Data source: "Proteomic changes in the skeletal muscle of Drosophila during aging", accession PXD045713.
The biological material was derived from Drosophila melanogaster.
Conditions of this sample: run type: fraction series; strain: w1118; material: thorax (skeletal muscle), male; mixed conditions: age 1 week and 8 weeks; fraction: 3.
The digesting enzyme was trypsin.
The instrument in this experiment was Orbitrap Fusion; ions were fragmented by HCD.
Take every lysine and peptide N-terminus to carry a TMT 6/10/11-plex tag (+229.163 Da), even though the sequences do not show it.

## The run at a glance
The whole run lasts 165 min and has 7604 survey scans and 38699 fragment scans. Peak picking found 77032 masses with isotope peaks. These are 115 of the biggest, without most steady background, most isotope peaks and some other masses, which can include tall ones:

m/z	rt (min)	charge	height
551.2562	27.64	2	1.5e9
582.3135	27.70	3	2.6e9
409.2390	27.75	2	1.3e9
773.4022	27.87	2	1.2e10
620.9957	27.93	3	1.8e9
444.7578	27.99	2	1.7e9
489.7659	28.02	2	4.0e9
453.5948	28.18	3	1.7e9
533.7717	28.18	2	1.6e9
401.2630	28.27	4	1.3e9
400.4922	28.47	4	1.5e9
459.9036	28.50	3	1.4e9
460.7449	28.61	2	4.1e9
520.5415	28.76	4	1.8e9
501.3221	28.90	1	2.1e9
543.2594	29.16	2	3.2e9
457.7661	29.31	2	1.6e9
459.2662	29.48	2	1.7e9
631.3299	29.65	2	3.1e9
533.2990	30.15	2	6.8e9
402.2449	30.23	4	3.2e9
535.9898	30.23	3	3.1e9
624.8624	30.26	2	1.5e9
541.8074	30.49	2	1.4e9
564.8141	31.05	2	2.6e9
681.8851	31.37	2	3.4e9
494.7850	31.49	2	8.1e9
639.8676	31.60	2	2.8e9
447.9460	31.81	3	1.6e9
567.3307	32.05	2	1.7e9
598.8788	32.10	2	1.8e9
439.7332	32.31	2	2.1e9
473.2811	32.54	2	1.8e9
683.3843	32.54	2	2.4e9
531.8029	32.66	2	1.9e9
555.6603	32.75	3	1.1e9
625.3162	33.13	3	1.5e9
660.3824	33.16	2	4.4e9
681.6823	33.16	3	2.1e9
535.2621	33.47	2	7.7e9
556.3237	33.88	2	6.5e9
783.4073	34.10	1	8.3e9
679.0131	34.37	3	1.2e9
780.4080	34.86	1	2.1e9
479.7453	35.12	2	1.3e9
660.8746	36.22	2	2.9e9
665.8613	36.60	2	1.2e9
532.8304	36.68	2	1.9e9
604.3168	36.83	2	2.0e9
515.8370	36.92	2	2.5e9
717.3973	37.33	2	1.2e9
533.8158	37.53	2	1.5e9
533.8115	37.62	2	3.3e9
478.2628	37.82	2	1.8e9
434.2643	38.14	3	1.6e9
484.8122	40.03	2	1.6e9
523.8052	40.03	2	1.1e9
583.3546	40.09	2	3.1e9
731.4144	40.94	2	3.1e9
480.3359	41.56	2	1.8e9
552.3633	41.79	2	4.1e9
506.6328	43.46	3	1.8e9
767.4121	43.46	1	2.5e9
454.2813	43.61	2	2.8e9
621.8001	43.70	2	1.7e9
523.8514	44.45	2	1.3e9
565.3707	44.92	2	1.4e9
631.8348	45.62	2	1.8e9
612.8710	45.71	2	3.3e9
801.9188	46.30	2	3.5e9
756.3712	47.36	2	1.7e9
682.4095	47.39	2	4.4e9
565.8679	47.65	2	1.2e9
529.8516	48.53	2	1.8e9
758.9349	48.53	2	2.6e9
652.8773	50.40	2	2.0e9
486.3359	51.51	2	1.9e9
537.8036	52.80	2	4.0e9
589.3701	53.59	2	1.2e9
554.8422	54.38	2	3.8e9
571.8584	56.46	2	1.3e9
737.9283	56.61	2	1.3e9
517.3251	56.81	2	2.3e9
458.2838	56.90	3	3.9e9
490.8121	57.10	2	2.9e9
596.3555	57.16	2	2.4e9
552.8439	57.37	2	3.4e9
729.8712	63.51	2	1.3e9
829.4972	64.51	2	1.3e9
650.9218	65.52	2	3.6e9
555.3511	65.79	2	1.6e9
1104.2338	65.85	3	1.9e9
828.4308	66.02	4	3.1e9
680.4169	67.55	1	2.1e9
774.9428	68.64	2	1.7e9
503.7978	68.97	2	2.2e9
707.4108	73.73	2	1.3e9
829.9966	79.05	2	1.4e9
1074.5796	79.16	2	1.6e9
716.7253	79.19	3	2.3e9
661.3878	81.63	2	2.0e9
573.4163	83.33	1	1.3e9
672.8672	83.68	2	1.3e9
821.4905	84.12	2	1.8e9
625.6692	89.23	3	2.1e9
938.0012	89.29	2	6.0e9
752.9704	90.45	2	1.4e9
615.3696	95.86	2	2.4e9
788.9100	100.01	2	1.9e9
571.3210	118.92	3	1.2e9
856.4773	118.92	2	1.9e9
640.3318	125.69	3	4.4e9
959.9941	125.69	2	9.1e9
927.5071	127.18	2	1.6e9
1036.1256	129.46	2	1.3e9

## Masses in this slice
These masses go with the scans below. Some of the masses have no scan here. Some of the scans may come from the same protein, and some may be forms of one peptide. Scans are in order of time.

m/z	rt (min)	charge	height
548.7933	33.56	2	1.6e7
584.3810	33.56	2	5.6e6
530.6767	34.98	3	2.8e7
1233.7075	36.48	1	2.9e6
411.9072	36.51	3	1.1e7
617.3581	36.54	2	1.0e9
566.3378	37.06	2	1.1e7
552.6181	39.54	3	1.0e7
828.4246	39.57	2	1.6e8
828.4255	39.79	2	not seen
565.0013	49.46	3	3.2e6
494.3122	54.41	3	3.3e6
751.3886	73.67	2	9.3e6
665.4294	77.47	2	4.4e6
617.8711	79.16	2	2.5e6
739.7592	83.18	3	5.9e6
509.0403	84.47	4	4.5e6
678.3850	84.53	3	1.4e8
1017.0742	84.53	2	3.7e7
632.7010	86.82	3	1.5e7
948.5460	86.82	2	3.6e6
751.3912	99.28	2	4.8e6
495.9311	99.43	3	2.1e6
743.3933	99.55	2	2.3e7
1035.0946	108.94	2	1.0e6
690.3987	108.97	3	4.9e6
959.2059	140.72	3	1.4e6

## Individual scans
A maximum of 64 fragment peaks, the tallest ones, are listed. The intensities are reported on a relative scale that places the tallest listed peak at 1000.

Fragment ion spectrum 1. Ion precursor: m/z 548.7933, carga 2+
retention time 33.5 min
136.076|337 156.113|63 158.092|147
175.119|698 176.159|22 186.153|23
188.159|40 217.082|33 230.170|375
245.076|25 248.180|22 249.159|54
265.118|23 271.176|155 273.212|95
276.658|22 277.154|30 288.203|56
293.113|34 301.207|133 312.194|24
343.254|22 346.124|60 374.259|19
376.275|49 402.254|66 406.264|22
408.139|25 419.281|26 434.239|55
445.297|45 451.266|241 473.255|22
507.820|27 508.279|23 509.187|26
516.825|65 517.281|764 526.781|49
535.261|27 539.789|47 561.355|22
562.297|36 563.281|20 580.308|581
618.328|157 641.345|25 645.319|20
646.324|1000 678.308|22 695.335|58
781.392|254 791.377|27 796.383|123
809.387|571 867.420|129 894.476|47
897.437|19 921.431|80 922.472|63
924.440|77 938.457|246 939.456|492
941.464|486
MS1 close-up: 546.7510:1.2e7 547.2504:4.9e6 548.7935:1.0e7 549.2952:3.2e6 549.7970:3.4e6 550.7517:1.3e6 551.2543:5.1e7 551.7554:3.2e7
Potential peptides:
#1 ATDEYLR (98%)
Explained peaks:
Imm-Y: 136.08
y(1)-NH3: 158.09
y(1): 175.12
TD internal: 217.08
cleaved tag: 230.17
DE internal: 245.08
YL-CO internal: 249.16
EY-CO internal: 265.12
y(2)-NH3: 271.18
a(1): 273.21
YL internal: 277.15
y(2): 288.20
EY internal: 293.11
b(1): 301.21
TDE internal: 346.12
a(2): 374.26
b(2): 402.25
DEY internal: 408.14
y(3)-NH3: 434.24
y(3): 451.27
TDEY internal: 509.19
b(3): 517.28
precursor-H2O^2: 539.79
y(4)-H2O: 562.30
y(4)-NH3: 563.28
y(4): 580.31
a(4): 618.33
b(4): 646.32
y(5)-NH3: 678.31
y(5): 695.34
a(5): 781.39
b(5)-H2O: 791.38
y(6): 796.38
b(5): 809.39
a(6): 894.48
b(6): 922.47

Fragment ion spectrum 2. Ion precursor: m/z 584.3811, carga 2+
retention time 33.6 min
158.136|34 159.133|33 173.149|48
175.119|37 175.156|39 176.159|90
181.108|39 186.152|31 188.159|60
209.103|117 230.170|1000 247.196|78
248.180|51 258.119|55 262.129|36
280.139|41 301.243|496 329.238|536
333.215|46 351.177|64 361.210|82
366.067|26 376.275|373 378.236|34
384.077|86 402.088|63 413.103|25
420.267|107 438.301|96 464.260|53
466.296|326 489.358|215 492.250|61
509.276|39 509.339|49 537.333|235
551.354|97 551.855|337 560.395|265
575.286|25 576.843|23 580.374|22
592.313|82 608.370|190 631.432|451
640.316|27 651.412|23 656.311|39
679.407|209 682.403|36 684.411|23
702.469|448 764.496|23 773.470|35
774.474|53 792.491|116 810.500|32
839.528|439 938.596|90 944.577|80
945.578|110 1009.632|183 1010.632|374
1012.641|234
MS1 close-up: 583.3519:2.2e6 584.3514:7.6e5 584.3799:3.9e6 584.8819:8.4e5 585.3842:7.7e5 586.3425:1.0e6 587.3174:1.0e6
Potential peptides:
#1 VHAAALK (99%)
Explained peaks:
HA-CO internal: 181.11
HA internal: 209.10
cleaved tag: 230.17
HAA internal: 280.14
a(1): 301.24
b(1): 329.24
HAAA internal: 351.18
y(1): 376.28
y(6)^2: 420.27
a(2): 438.30
b(2): 466.30
y(2): 489.36
a(3): 509.34
b(3): 537.33
y(3): 560.40
a(4): 580.37
b(4): 608.37
y(4): 631.43
a(5): 651.41
b(5): 679.41
y(5): 702.47
a(6): 764.50
b(6)-H2O: 774.47
b(6): 792.49
y(6): 839.53

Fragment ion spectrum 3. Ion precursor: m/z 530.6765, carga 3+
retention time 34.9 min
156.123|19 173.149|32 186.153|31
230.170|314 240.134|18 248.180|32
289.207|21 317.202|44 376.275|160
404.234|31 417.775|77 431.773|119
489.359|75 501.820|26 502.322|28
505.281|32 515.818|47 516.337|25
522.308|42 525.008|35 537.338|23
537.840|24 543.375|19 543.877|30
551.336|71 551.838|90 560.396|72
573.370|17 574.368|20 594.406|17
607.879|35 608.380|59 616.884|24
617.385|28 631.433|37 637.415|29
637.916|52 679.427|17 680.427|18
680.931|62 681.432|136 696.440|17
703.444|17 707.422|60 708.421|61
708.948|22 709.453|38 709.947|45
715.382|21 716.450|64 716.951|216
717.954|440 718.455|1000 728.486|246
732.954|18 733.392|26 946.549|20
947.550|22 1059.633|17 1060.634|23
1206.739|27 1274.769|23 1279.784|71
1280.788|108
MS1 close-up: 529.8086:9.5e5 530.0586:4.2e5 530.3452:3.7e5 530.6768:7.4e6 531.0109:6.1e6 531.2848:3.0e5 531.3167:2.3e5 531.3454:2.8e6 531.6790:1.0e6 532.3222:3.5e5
Potential peptides:
#1 SSTKPAAIK (99%)
Explained peaks:
cleaved tag: 230.17
PAA internal: 240.13
a(1): 289.21
b(1): 317.20
y(1): 376.28
b(2): 404.23
b(4)^2: 431.77
y(2): 489.36
b(3): 505.28
b(6)^2: 515.82
y(6)^2: 543.38
b(7)^2: 551.34
b(7)^2 isotope: 551.84
y(3): 560.40
b(8)^2: 607.88
y(4): 631.43
y(8)^2: 637.42
y(5): 728.49

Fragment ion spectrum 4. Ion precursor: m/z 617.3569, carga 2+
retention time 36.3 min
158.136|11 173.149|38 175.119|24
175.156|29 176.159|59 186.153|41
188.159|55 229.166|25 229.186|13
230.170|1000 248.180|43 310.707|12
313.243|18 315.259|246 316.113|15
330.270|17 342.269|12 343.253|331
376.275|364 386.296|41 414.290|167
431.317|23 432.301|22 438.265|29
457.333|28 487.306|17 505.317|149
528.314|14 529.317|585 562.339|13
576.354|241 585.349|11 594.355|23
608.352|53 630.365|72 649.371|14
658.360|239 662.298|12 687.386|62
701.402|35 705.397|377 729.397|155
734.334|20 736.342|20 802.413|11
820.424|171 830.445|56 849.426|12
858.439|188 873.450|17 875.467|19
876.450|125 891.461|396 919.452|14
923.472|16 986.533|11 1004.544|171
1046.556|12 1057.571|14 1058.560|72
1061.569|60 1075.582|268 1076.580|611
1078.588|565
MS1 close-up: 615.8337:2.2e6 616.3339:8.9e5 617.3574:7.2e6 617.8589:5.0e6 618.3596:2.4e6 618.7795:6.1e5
Potential peptides:
#1 LADEAEK (99%)
Explained peaks:
cleaved tag: 230.17
a(1): 315.26
ADE internal: 316.11
b(1): 343.25
y(1): 376.28
a(2): 386.30
b(2): 414.29
y(2)-H2O: 487.31
y(2): 505.32
b(3): 529.32
y(3): 576.35
precursor-H2O^2: 608.35
a(4): 630.37
b(4): 658.36
y(4)-H2O: 687.39
a(5): 701.40
y(4): 705.40
b(5): 729.40
y(5)-H2O: 802.41
y(5): 820.42
a(6): 830.45
b(6): 858.44
y(6)-H2O: 873.45
y(6): 891.46

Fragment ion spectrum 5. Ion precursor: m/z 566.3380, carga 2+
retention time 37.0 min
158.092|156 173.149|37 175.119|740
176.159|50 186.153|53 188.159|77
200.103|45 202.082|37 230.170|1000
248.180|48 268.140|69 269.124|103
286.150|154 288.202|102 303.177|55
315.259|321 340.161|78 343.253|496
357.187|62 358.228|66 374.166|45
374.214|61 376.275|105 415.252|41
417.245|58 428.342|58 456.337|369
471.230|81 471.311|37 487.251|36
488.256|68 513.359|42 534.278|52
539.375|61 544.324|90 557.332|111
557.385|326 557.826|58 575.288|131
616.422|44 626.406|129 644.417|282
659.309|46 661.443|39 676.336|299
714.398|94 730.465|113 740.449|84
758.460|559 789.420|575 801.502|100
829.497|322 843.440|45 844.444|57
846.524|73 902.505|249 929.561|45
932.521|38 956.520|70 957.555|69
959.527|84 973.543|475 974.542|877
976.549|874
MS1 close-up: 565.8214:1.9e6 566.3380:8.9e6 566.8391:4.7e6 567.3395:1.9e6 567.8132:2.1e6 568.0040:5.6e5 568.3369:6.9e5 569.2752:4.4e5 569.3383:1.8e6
Potential peptides:
#1 LLTSNAQR (99%)
Explained peaks:
y(1)-NH3: 158.09
y(1): 175.12
AQ internal: 200.10
SN internal: 202.08
cleaved tag: 230.17
y(2)-NH3: 286.15
y(2): 303.18
a(1): 315.26
b(1): 343.25
y(3)-NH3: 357.19
TSNA internal: 374.17
y(3): 374.21
a(2): 428.34
b(2): 456.34
y(4)-NH3: 471.23
y(4): 488.26
b(3)-H2O: 539.38
precursor-H2O^2: 557.33
b(3): 557.39
precursor-NH3^2: 557.83
y(5): 575.29
a(4): 616.42
b(4)-H2O: 626.41
b(4): 644.42
y(6)-NH3: 659.31
y(6): 676.34
a(5): 730.47
b(5)-H2O: 740.45
b(5): 758.46
y(7): 789.42
a(6): 801.50
b(6): 829.50
a(7): 929.56
b(7): 957.56

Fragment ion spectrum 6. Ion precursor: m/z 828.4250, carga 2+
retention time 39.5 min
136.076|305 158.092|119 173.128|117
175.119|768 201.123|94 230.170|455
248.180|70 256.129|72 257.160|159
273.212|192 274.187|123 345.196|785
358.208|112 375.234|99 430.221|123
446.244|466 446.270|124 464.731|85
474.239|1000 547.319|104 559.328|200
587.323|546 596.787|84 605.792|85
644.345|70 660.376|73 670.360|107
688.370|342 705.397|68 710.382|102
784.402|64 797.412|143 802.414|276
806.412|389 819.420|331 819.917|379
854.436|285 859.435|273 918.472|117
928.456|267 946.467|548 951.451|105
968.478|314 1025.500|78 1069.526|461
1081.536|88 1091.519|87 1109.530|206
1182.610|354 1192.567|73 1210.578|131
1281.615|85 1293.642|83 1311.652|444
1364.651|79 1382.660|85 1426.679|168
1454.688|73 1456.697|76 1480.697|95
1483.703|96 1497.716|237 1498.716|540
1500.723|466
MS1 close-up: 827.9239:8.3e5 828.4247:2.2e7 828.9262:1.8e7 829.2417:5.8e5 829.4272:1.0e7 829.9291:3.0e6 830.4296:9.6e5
Potential peptides:
#1 DELTNGSYTATVR (99%)
Explained peaks:
Imm-Y: 136.08
y(1)-NH3: 158.09
TV-CO internal: 173.13
y(1): 175.12
TV internal: 201.12
cleaved tag: 230.17
y(2)-NH3: 257.16
y(2): 274.19
b(1): 345.20
y(3)-NH3: 358.21
y(3): 375.23
a(2): 446.24
y(4): 446.27
b(2): 474.24
y(5): 547.32
a(3): 559.33
b(3): 587.32
a(4): 660.38
b(4)-H2O: 670.36
b(4): 688.37
y(6): 710.38
b(5)-H2O: 784.40
y(7): 797.41
b(5): 802.41
precursor-H2O^2: 819.42
precursor-NH3^2: 819.92
y(8): 854.44
b(6): 859.44
a(7): 918.47
b(7)-H2O: 928.46
b(7): 946.47
y(9)-NH3: 951.45
y(9): 968.48
y(10): 1069.53
a(8): 1081.54
b(8)-H2O: 1091.52
b(8): 1109.53
y(11): 1182.61
b(9)-H2O: 1192.57
b(9): 1210.58
b(10): 1281.62
y(12)-H2O: 1293.64
y(12): 1311.65
b(11)-H2O: 1364.65
b(11): 1382.66

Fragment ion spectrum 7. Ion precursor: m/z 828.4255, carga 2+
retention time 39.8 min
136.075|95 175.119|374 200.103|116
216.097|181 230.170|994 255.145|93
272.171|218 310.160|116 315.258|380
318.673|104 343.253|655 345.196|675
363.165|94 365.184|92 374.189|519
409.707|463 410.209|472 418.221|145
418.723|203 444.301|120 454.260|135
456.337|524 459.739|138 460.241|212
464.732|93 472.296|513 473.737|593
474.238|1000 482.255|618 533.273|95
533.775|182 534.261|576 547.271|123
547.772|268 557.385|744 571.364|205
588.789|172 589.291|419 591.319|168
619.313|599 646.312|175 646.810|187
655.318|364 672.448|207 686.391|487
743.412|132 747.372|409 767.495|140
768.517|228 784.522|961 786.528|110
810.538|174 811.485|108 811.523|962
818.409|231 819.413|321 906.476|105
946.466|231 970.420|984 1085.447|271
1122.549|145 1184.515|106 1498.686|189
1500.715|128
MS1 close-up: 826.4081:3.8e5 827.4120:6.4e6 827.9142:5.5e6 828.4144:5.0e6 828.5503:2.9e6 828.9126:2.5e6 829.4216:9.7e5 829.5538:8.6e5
Same precursor as scan 6 and at about the same time. The peaks in common include that scan's b(1), b(2), b(7) and y(1).
Potential peptides:
#1 DELTNGSYTATVR (90%)
Explained peaks:
Imm-Y: 136.08
y(1): 175.12
cleaved tag: 230.17
b(1): 345.20
y(8)-H2O^2: 418.72
b(2): 474.24
precursor-H2O^2: 819.41
b(7): 946.47

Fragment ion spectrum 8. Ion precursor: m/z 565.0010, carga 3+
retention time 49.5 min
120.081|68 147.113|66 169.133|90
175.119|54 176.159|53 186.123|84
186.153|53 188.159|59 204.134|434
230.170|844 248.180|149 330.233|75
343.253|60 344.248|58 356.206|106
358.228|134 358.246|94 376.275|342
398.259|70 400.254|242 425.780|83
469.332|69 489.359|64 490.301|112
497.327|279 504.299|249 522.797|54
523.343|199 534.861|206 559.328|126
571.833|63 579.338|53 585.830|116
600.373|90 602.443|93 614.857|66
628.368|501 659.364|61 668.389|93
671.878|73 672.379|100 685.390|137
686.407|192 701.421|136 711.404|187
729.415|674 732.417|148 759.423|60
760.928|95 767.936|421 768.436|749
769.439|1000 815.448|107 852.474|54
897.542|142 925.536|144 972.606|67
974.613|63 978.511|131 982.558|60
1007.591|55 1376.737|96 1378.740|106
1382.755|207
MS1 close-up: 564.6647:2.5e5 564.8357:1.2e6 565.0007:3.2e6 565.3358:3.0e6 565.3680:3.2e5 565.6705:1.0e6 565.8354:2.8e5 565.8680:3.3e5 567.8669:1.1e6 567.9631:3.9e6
Potential peptides:
#1 QKYEYFK (99%)
Explained peaks:
Imm-F: 120.08
cleaved tag: 230.17
a(1): 330.23
b(1): 358.23
b(2)^2: 358.25
y(1): 376.28
b(4)^2: 504.30
y(2): 523.34
precursor-NH3^3: 559.33
b(5)^2: 585.83
b(6)^2: 659.36
y(6)^2: 668.39
y(3): 686.41
y(4): 815.45
y(5): 978.51
b(4): 1007.59

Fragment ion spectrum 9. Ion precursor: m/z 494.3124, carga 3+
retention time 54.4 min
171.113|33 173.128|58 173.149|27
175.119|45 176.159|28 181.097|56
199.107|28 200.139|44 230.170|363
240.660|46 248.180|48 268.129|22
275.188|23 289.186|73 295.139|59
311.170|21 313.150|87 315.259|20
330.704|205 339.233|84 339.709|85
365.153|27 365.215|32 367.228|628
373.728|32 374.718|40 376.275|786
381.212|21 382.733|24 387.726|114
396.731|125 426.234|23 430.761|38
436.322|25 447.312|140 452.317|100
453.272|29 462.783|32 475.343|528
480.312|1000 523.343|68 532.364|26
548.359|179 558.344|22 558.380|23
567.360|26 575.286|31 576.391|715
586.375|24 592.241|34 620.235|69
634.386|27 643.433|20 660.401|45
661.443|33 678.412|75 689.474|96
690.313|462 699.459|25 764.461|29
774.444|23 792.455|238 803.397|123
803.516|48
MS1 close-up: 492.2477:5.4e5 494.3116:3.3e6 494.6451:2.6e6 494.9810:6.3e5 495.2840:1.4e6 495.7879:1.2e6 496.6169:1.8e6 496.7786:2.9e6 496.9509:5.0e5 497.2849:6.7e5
Potential peptides:
#1 HLPTNITVK (99%)
Explained peaks:
PT-CO internal: 171.11
PT-H2O internal: 181.10
PT internal: 199.11
cleaved tag: 230.17
b(2)^2: 240.66
b(3)^2: 289.19
PTN-H2O internal: 295.14
PTN internal: 313.15
b(4)-H2O^2: 330.70
a(1): 339.23
b(4)^2: 339.71
b(1): 367.23
y(1): 376.28
b(5)-H2O^2: 387.73
b(5)^2: 396.73
LPTN internal: 426.23
a(2): 452.32
b(6)^2: 453.27
y(2): 475.34
b(2): 480.31
y(3)-H2O: 558.38
y(3): 576.39
b(4)-H2O: 660.40
b(4): 678.41
y(4): 689.47
a(5): 764.46
b(5)-H2O: 774.44
b(5): 792.46
y(5): 803.52

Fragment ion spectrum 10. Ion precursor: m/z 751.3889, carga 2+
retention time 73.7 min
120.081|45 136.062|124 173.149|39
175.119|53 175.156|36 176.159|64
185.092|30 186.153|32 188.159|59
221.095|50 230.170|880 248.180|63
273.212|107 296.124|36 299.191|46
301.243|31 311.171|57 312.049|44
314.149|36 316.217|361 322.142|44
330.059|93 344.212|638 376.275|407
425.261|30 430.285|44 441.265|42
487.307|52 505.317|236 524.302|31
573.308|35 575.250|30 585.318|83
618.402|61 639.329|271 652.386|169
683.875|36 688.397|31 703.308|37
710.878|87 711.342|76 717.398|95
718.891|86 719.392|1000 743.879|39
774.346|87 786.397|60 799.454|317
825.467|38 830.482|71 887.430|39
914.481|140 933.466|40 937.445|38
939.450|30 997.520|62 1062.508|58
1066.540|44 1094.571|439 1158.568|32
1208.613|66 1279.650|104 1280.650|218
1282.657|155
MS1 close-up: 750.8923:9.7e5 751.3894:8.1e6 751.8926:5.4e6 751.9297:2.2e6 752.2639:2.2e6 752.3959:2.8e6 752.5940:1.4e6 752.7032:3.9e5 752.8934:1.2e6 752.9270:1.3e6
Potential peptides:
#1 NPM[Oxidation]DFFEK (99%)
Explained peaks:
Imm-F: 120.08
cleaved tag: 230.17
a(1): 316.22
b(1): 344.21
y(1): 376.28
b(2): 441.27
y(2)-H2O: 487.31
y(2): 505.32
b(3)-CH4SO: 524.30
b(4)-CH4SO: 639.33
y(3): 652.39
precursor-CH4SO^2: 719.39
b(5)-CH4SO: 786.40
y(4): 799.45
y(5): 914.48
b(6)-CH4SO: 933.47
y(6)-CH4SO: 997.52
b(7)-CH4SO: 1062.51
y(7)-CH4SO: 1094.57
y(7): 1158.57

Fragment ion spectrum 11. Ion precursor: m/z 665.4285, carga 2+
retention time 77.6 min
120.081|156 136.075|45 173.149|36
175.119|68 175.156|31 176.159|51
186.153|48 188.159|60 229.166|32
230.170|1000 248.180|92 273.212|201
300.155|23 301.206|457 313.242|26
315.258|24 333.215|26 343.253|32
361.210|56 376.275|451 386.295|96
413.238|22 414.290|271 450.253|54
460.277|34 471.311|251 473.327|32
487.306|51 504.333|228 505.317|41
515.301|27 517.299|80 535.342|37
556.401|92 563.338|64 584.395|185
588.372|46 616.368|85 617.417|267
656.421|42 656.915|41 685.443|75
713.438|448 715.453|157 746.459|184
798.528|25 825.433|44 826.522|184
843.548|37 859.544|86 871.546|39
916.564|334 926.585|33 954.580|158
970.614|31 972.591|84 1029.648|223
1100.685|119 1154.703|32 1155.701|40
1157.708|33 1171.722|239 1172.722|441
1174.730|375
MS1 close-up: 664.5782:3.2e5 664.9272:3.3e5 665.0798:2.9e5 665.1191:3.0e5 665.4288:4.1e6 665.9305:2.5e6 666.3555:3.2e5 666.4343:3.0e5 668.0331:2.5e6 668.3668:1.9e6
Potential peptides:
#1 ALGLELQK (99%)
Explained peaks:
cleaved tag: 230.17
a(1): 273.21
GLE internal: 300.16
b(1): 301.21
y(1): 376.28
a(2): 386.30
LGLE internal: 413.24
b(2): 414.29
b(3): 471.31
y(2)-NH3: 487.31
y(2): 504.33
a(4): 556.40
b(4): 584.40
y(3): 617.42
precursor-H2O^2: 656.42
precursor-NH3^2: 656.92
a(5): 685.44
b(5): 713.44
y(4): 746.46
a(6): 798.53
b(6): 826.52
y(5): 859.54
y(6): 916.56
a(7): 926.59
b(7): 954.58
y(7): 1029.65
Apparently also in the isolation window: MVGVPLEK (2+), giving b(2) 460.28, y(2) 505.32, b(3) 517.30, b(4) 616.37, y(4) 715.45, y(6) 871.55, y(7) 970.61

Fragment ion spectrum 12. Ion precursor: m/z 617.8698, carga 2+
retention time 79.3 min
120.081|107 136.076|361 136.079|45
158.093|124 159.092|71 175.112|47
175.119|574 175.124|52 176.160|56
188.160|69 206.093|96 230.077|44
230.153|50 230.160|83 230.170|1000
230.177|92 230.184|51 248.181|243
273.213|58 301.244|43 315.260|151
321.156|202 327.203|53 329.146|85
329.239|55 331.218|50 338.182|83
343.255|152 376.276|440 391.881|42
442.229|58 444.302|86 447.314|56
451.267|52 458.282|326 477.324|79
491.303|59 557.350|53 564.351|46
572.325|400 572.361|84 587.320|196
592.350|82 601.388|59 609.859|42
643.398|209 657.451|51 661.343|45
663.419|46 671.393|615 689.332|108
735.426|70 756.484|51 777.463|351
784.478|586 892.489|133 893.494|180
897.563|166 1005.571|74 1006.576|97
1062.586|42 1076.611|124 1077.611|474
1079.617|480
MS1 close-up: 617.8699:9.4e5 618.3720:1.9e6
Potential peptides:
#1 LDNVLIYR (99%)
Explained peaks:
Imm-Y: 136.08
y(1)-NH3: 158.09
y(1): 175.12
DN internal: 230.08
cleaved tag: 230.17
a(1): 315.26
y(2)-NH3: 321.16
NVL internal: 327.20
DNV internal: 329.15
y(2): 338.18
b(1): 343.26
DNVL internal: 442.23
y(3): 451.27
b(2): 458.28
y(4): 564.35
b(3): 572.33
a(4): 643.40
y(5): 663.42
b(4): 671.39
a(5): 756.48
y(6): 777.46
b(5): 784.48
y(7): 892.49
b(6): 897.56

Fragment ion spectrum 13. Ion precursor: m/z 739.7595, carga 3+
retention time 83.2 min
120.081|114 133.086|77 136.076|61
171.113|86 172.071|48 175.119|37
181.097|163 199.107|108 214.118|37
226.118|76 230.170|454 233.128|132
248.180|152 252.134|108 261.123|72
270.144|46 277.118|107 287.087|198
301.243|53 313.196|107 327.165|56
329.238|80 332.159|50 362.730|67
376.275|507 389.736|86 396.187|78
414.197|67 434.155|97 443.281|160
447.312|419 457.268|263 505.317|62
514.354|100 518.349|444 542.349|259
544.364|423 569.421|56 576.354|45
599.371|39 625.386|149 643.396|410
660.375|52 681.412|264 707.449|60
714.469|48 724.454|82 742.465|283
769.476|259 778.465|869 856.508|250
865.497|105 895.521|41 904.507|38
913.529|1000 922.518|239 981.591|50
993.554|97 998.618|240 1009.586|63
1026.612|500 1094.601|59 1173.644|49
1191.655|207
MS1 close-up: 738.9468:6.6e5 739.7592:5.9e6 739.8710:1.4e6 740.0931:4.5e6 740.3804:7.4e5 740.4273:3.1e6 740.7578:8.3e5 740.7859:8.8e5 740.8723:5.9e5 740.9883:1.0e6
Potential peptides:
#1 VNVTVNGLPTAGSPYAAK (99%)
Explained peaks:
Imm-Y: 136.08
GL internal: 171.11
NG internal: 172.07
PT-H2O internal: 181.10
PT internal: 199.11
NV internal: 214.12
cleaved tag: 230.17
PY-CO internal: 233.13
PTA-H2O internal: 252.13
PY internal: 261.12
PTA internal: 270.14
a(1): 301.24
PTAG internal: 327.17
b(1): 329.24
PYA internal: 332.16
y(1): 376.28
y(5)^2: 389.74
PTAGS internal: 414.20
b(2): 443.28
y(2): 447.31
a(3): 514.35
y(3): 518.35
b(3): 542.35
b(4)-H2O: 625.39
b(4): 643.40
y(4): 681.41
a(5): 714.47
b(5)-H2O: 724.45
b(5): 742.47
y(5): 778.47
b(6): 856.51
y(6): 865.50
b(7)-H2O: 895.52
y(7)-H2O: 904.51
b(7): 913.53
y(7): 922.52
y(8): 993.55
a(8): 998.62
b(8)-NH3: 1009.59
b(8): 1026.61
y(9): 1094.60
y(10)-H2O: 1173.64
y(10): 1191.66

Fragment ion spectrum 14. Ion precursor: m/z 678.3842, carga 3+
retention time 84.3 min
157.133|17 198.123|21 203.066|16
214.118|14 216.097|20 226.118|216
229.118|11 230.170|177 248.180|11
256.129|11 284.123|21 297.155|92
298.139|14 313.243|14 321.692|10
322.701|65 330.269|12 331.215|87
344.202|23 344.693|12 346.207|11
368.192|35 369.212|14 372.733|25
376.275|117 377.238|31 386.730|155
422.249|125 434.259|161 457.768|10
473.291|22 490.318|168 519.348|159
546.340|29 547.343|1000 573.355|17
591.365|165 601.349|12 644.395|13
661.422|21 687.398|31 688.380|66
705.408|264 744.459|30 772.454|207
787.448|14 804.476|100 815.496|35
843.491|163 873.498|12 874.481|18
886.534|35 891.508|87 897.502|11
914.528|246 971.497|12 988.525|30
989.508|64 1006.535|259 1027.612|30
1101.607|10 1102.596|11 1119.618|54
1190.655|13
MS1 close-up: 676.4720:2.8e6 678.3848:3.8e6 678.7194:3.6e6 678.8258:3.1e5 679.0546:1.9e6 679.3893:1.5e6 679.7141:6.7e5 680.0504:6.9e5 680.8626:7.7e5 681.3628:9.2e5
Potential peptides:
#1 FGIPQAAIDSVNTNK (99%)
Explained peaks:
PQ-CO internal: 198.12
DS internal: 203.07
VN internal: 214.12
NT internal: 216.10
PQ internal: 226.12
ID internal: 229.12
cleaved tag: 230.17
PQA internal: 297.16
y(4)-H2O^2: 344.20
y(4)-NH3^2: 344.69
PQAA internal: 368.19
y(1): 376.28
b(1): 377.24
b(2): 434.26
y(2)-NH3: 473.29
y(2): 490.32
a(3): 519.35
b(3): 547.34
y(3)-H2O: 573.36
y(3): 591.37
b(4): 644.40
y(4)-H2O: 687.40
y(4)-NH3: 688.38
y(4): 705.41
a(5): 744.46
b(5): 772.45
y(5)-NH3: 787.45
y(5): 804.48
a(6): 815.50
b(6): 843.49
y(6)-H2O: 873.50
y(6)-NH3: 874.48
a(7): 886.53
y(6): 891.51
b(7)-NH3: 897.50
b(7): 914.53
y(7)-H2O: 988.53
y(7)-NH3: 989.51
y(7): 1006.54
b(8): 1027.61
y(8)-H2O: 1101.61
y(8)-NH3: 1102.60
y(8): 1119.62
y(9): 1190.66

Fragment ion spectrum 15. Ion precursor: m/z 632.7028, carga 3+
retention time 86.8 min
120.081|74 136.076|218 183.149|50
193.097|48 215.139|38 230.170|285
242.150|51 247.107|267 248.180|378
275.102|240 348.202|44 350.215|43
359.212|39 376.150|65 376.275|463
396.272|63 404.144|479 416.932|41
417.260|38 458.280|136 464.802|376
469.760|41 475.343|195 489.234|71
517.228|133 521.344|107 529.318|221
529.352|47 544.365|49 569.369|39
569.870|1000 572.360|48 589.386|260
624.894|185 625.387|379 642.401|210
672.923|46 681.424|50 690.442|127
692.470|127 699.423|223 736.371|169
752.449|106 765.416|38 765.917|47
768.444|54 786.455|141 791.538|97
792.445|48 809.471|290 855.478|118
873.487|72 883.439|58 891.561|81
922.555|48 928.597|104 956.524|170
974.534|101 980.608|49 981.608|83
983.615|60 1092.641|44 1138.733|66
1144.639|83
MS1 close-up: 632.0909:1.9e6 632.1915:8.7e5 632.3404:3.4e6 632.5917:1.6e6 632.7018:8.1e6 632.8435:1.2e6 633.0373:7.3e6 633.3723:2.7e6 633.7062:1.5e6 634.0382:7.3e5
Potential peptides:
#1 IDALGSSTLGYNVK (90%)
Explained peaks:
Imm-Y: 136.08
cleaved tag: 230.17
ALG internal: 242.15
y(1): 376.28
b(2): 458.28
y(2): 475.34
b(3): 529.32
y(3)-NH3: 572.36
y(3): 589.39
b(4): 642.40
b(5): 699.42
y(4): 752.45
b(6)-H2O: 768.44
b(6): 786.46
y(5)-NH3: 792.45
y(5): 809.47
b(7)-H2O: 855.48
b(7): 873.49
y(6): 922.56
b(8)-H2O: 956.52
b(8): 974.53
b(10): 1144.64

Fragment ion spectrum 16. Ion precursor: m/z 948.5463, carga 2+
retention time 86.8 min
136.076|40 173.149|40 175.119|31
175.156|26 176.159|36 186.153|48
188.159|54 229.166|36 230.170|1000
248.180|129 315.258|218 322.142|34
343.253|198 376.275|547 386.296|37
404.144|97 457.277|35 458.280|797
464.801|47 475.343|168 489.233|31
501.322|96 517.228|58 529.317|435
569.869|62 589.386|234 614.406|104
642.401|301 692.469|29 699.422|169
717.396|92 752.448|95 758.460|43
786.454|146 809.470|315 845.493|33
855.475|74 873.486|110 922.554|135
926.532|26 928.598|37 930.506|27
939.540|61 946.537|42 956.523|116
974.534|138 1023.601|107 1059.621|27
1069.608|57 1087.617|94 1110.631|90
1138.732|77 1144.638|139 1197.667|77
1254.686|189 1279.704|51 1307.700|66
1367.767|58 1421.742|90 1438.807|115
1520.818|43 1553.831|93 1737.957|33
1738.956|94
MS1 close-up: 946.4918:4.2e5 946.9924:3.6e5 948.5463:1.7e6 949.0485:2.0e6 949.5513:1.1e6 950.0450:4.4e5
The same neutral mass as scan 15, at another charge and at about the same time. Shared peaks include that scan's b(8), b(10), y(1), y(2), y(3), y(4), y(5) and y(6).
Potential peptides:
#1 IDALGSSTLGYNVK (99%)
Explained peaks:
Imm-Y: 136.08
cleaved tag: 230.17
a(1): 315.26
b(1): 343.25
y(1): 376.28
b(2): 458.28
y(2): 475.34
a(3): 501.32
b(3): 529.32
y(3): 589.39
a(4): 614.41
b(4): 642.40
b(5): 699.42
y(4): 752.45
a(6): 758.46
b(6): 786.45
y(5): 809.47
a(7): 845.49
b(7)-H2O: 855.48
b(7): 873.49
y(6): 922.55
precursor-H2O^2: 939.54
a(8): 946.54
b(8)-H2O: 956.52
b(8): 974.53
y(7): 1023.60
a(9): 1059.62
b(9)-H2O: 1069.61
b(9): 1087.62
y(8): 1110.63
b(10): 1144.64
y(9): 1197.67
y(10): 1254.69
a(11): 1279.70
b(11): 1307.70
y(11): 1367.77
b(12): 1421.74
y(12): 1438.81
b(13): 1520.82
y(13): 1553.83

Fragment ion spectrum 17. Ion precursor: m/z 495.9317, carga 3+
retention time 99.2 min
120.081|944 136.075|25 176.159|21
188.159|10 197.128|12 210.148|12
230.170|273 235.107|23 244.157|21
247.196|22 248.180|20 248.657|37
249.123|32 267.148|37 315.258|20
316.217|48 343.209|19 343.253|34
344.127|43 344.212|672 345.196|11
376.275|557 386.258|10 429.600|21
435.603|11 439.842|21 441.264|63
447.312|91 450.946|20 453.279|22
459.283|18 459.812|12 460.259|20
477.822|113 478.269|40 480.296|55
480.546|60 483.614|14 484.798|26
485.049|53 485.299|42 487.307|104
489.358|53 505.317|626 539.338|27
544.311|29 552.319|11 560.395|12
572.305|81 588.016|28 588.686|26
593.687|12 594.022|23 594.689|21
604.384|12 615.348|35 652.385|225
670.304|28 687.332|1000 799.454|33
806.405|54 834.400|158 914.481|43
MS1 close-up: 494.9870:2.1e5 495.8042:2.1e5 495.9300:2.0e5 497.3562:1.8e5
Relative to scan 10, this peptide measures about 15.99 Da lighter. Recurring here: scan 10's b(1), b(2), y(1), y(2), y(3), y(4) and y(5).
Potential peptides:
#1 NPMDFFEK (99%)
Explained peaks:
Imm-F: 120.08
cleaved tag: 230.17
y(2)-H2O^2: 244.16
a(1): 316.22
PMD internal: 344.13
b(1): 344.21
y(1): 376.28
b(2): 441.26
y(2)-H2O: 487.31
y(2): 505.32
a(3): 544.31
b(3): 572.31
y(3): 652.39
b(4)-NH3: 670.30
b(4): 687.33
y(4): 799.45
a(5): 806.41
b(5): 834.40
y(5): 914.48

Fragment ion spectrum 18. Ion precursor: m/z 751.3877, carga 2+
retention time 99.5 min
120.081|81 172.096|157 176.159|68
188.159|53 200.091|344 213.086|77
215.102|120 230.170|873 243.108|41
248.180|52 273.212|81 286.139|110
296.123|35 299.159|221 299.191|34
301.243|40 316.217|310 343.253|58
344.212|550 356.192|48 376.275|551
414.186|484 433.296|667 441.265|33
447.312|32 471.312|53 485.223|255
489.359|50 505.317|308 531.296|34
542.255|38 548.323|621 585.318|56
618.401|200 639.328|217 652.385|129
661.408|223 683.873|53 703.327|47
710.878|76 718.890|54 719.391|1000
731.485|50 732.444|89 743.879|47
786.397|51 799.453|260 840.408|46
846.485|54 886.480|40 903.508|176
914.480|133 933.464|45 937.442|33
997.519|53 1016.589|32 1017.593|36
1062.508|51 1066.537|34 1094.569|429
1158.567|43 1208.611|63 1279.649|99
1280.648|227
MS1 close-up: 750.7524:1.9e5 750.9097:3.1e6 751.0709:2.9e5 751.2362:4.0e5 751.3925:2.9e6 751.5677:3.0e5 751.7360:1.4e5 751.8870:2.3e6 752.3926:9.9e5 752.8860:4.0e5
Same precursor as scan 10, but 26 min later. Shared peaks include scan 10's b(1), b(2), y(1), y(2), y(3), y(4), y(5) and y(7).
Potential peptides:
#1 NPM[Oxidation]DFFEK (99%)
Explained peaks:
Imm-F: 120.08
cleaved tag: 230.17
a(1): 316.22
b(1): 344.21
y(1): 376.28
b(2): 441.27
y(2): 505.32
b(4)-CH4SO: 639.33
y(3): 652.39
b(4): 703.33
precursor-CH4SO^2: 719.39
b(5)-CH4SO: 786.40
y(4): 799.45
y(5): 914.48
b(6)-CH4SO: 933.46
y(6)-CH4SO: 997.52
b(7)-CH4SO: 1062.51
y(7)-CH4SO: 1094.57
y(7): 1158.57

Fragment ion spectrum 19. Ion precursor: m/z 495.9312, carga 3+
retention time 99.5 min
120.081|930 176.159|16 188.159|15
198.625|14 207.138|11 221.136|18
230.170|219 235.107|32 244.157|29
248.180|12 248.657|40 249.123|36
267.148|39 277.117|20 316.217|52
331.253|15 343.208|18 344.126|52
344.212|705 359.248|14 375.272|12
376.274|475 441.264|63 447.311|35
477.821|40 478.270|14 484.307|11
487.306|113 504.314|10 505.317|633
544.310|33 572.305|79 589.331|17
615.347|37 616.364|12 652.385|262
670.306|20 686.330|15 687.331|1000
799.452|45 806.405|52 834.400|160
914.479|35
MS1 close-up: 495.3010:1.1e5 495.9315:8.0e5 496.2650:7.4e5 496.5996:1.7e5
Same precursor as scan 17 and at about the same time. Shared peaks include that scan's b(3), b(4), b(5), y(1), y(2), y(3), y(4) and y(5).
Potential peptides:
#1 NPMDFFEK (99%)
Explained peaks:
Imm-F: 120.08
cleaved tag: 230.17
y(2)-H2O^2: 244.16
FE-CO internal: 249.12
FE internal: 277.12
a(1): 316.22
PMD internal: 344.13
b(1): 344.21
y(1)-NH3: 359.25
y(1): 376.27
b(2): 441.26
y(2)-H2O: 487.31
y(2): 505.32
a(3): 544.31
b(3): 572.31
y(3): 652.39
b(4)-NH3: 670.31
b(4): 687.33
y(4): 799.45
a(5): 806.41
b(5): 834.40
y(5): 914.48

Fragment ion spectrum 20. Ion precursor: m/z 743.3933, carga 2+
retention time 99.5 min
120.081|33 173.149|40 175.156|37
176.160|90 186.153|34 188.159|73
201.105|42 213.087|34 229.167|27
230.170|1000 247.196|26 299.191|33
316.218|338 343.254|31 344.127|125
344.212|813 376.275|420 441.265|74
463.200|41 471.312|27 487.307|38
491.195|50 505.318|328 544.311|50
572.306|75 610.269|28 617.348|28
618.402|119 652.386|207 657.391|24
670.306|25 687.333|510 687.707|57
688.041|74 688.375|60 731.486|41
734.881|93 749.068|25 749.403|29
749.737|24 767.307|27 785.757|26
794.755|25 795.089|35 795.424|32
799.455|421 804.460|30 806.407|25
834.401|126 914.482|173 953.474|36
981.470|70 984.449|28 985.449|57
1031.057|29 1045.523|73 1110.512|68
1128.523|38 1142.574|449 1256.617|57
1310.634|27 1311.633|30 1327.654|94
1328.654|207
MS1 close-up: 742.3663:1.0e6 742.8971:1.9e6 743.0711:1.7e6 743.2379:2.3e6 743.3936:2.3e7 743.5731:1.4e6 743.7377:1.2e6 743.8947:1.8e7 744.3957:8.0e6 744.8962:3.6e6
The same neutral mass as scan 19, in a different charge state and at about the same time. Recurring here: that scan's b(3), b(4), b(5), y(1), y(2), y(3), y(4) and y(5).
Potential peptides:
#1 NPMDFFEK (99%)
Explained peaks:
Imm-F: 120.08
cleaved tag: 230.17
a(1): 316.22
PMD internal: 344.13
b(1): 344.21
y(1): 376.28
b(2): 441.27
y(2)-H2O: 487.31
PMDF internal: 491.20
y(2): 505.32
a(3): 544.31
b(3): 572.31
y(3): 652.39
b(4)-NH3: 670.31
b(4): 687.33
precursor-NH3^2: 734.88
PMDFFE internal: 767.31
y(4): 799.46
a(5): 806.41
b(5): 834.40
y(5): 914.48
a(6): 953.47
b(6): 981.47
y(6): 1045.52
b(7): 1110.51
y(7): 1142.57

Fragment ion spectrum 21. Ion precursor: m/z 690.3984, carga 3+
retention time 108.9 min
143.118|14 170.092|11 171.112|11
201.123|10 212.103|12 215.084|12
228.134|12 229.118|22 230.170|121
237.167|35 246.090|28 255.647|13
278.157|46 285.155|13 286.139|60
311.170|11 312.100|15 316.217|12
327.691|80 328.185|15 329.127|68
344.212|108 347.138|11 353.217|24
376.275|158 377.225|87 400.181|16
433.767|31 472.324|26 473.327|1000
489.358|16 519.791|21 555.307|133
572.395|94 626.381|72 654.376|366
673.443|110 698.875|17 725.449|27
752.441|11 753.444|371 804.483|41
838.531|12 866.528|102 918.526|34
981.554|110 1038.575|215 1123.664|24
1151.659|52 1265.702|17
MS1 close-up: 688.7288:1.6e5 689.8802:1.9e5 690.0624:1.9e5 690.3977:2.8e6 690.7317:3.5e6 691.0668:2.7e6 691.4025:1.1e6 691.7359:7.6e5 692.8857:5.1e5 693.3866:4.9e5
Potential peptides:
#1 NPNVVLDGLNMTVPK (99%)
Explained peaks:
GL-CO internal: 143.12
GL internal: 171.11
TV internal: 201.12
PN internal: 212.10
LN internal: 228.13
LD internal: 229.12
cleaved tag: 230.17
y(2)^2: 237.17
NM internal: 246.09
GLN internal: 285.16
LDG internal: 286.14
PNV internal: 311.17
a(1): 316.22
VLD internal: 328.19
NMT-H2O internal: 329.13
b(1): 344.21
NMT internal: 347.14
y(1): 376.28
DGLN internal: 400.18
y(2): 473.33
b(3): 555.31
y(3): 572.40
a(4): 626.38
b(4): 654.38
y(4): 673.44
a(5): 725.45
b(5): 753.44
y(5): 804.48
a(6): 838.53
b(6): 866.53
y(6): 918.53
b(7): 981.55
b(8): 1038.58
a(9): 1123.66
b(9): 1151.66
b(10): 1265.70

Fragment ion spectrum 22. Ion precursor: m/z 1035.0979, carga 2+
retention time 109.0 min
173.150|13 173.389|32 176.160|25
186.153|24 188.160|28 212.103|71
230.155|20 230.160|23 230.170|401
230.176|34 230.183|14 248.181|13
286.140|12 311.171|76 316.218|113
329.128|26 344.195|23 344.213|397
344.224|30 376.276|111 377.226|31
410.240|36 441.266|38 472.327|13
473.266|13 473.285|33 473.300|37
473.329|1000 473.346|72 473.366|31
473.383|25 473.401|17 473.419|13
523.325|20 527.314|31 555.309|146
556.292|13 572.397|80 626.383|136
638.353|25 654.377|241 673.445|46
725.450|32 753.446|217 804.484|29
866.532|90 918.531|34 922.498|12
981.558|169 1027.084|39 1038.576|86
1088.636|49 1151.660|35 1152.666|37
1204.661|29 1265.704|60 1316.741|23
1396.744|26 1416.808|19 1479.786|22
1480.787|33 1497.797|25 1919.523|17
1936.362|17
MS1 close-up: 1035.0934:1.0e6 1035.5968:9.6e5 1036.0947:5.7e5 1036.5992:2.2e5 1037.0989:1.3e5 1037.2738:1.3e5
Same neutral mass as scan 21, in a different charge state and at about the same time. Recurring here: scan 21's b(9), b(10), y(1), y(2), y(3), y(4), y(5) and y(6).
Potential peptides:
#1 NPNVVLDGLNMTVPK (99%)
Explained peaks:
PN internal: 212.10
cleaved tag: 230.17
LDG internal: 286.14
PNV internal: 311.17
a(1): 316.22
b(1): 344.21
y(1): 376.28
PNVV internal: 410.24
b(2): 441.27
y(2): 473.33
PNVVL internal: 523.33
a(3): 527.31
b(3): 555.31
y(3): 572.40
a(4): 626.38
PNVVLD internal: 638.35
b(4): 654.38
y(4): 673.45
a(5): 725.45
b(5): 753.45
y(5): 804.48
b(6): 866.53
y(6): 918.53
b(7): 981.56
b(8): 1038.58
y(8): 1088.64
b(9): 1151.66
b(9) isotope: 1152.67
b(10): 1265.70
y(10): 1316.74
b(11): 1396.74
b(12)-H2O: 1479.79
b(12)-H2O isotope: 1480.79
b(12): 1497.80

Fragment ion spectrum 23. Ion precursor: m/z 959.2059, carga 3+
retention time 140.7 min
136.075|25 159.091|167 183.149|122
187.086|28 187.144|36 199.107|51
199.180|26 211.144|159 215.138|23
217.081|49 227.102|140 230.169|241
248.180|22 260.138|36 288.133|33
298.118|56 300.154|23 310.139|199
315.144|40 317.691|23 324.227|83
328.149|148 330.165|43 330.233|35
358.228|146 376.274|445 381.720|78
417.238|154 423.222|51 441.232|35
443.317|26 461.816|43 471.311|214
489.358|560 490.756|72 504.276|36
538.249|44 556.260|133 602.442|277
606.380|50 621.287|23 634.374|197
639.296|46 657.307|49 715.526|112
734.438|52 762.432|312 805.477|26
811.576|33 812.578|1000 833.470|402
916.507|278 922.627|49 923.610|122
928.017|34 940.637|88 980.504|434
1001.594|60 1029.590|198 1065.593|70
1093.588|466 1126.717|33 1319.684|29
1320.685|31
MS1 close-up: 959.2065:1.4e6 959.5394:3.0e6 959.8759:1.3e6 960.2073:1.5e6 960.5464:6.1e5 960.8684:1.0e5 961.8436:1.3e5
Potential peptides:
#1 QLYQAM[Oxidation]LPETLDTWQPLILK (99%)
Explained peaks:
Imm-Y: 136.08
Imm-W: 159.09
LP-CO internal: 183.15
TL-CO internal: 187.14
PE-CO internal: 199.11
LP internal: 211.14
TL internal: 215.14
DT internal: 217.08
PE internal: 227.10
cleaved tag: 230.17
TW-CO internal: 260.14
TW internal: 288.13
PET-H2O internal: 310.14
WQ internal: 315.14
PLI internal: 324.23
PET internal: 328.15
TLD internal: 330.17
a(1): 330.23
b(1): 358.23
y(1): 376.27
LPET internal: 441.23
a(2): 443.32
b(2): 471.31
y(2): 489.36
PETLD internal: 556.26
y(3): 602.44
a(3): 606.38
b(3): 634.37
PETLDT internal: 657.31
y(4): 715.53
a(4): 734.44
b(4): 762.43
a(5): 805.48
y(5): 812.58
b(5): 833.47
b(6)-CH4SO: 916.51
y(6)-NH3: 923.61
y(6): 940.64
b(6): 980.50
b(7)-CH4SO: 1029.59
a(7): 1065.59
b(7): 1093.59
y(7): 1126.72
b(9): 1319.68
b(9) isotope: 1320.69

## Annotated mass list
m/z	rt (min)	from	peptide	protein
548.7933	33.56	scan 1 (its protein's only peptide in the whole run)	ATDEYLR	Carboxypeptidase (Q9VJN0) (rests on one peptide)
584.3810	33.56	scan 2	VHAAALK	ry
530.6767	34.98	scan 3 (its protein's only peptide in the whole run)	SSTKPAAIK	hlk (rests on one peptide)
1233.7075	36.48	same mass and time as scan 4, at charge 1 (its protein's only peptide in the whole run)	LADEAEK	SmydA-9 (rests on one peptide)
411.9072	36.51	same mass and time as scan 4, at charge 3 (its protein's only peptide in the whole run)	LADEAEK	SmydA-9 (rests on one peptide)
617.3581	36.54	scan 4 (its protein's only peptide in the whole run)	LADEAEK	SmydA-9 (rests on one peptide)
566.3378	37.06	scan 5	LLTSNAQR	Uncharacterized protein, isoform B (A1ZAH6)
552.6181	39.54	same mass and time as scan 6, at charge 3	DELTNGSYTATVR	GH07301p (Q9W0J9)
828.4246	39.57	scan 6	DELTNGSYTATVR	GH07301p (Q9W0J9)
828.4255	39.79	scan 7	DELTNGSYTATVR	GH07301p (Q9W0J9)
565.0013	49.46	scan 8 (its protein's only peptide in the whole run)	QKYEYFK	Nedd4 (rests on one peptide)
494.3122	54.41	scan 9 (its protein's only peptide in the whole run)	HLPTNITVK	AT22563p2 (A1ZAD7) (rests on one peptide)
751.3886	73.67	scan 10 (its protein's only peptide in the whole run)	NPM[Oxidation]DFFEK	Droj2 (rests on one peptide)
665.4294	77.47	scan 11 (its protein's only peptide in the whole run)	ALGLELQK	Vps33B (rests on one peptide)
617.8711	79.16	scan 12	LDNVLIYR	Uncharacterized protein, isoform B (A1ZAH6)
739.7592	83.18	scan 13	VNVTVNGLPTAGSPYAAK	jbug
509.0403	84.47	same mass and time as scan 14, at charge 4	FGIPQAAIDSVNTNK	Idh3a
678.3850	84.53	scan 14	FGIPQAAIDSVNTNK	Idh3a
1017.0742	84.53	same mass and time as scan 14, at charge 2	FGIPQAAIDSVNTNK	Idh3a
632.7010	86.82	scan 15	IDALGSSTLGYNVK	jbug
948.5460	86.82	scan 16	IDALGSSTLGYNVK	jbug
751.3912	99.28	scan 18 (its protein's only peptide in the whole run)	NPM[Oxidation]DFFEK	Droj2 (rests on one peptide)
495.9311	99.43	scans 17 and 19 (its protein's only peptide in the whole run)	NPMDFFEK	Droj2 (rests on one peptide)
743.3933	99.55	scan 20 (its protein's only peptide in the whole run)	NPMDFFEK	Droj2 (rests on one peptide)
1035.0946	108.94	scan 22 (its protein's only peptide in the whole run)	NPNVVLDGLNMTVPK	osy (rests on one peptide)
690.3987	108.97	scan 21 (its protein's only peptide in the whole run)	NPNVVLDGLNMTVPK	osy (rests on one peptide)
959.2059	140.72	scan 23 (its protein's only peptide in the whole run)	QLYQAM[Oxidation]LPETLDTWQPLILK	Jhbp14 (rests on one peptide)

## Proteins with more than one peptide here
- Scans 5 and 12: 2 peptides of Uncharacterized protein, isoform B (Dmel\CG4945, A1ZAH6). These scans cover residues 149-156 and 259-266 of its 577 residues.
- Scans 13, 15 and 16: 2 peptides of Jitterbug, isoform N (jbug, A0A0B4KFF9). These scans cover residues 1639-1656 and 1791-1804 of its 2990 residues.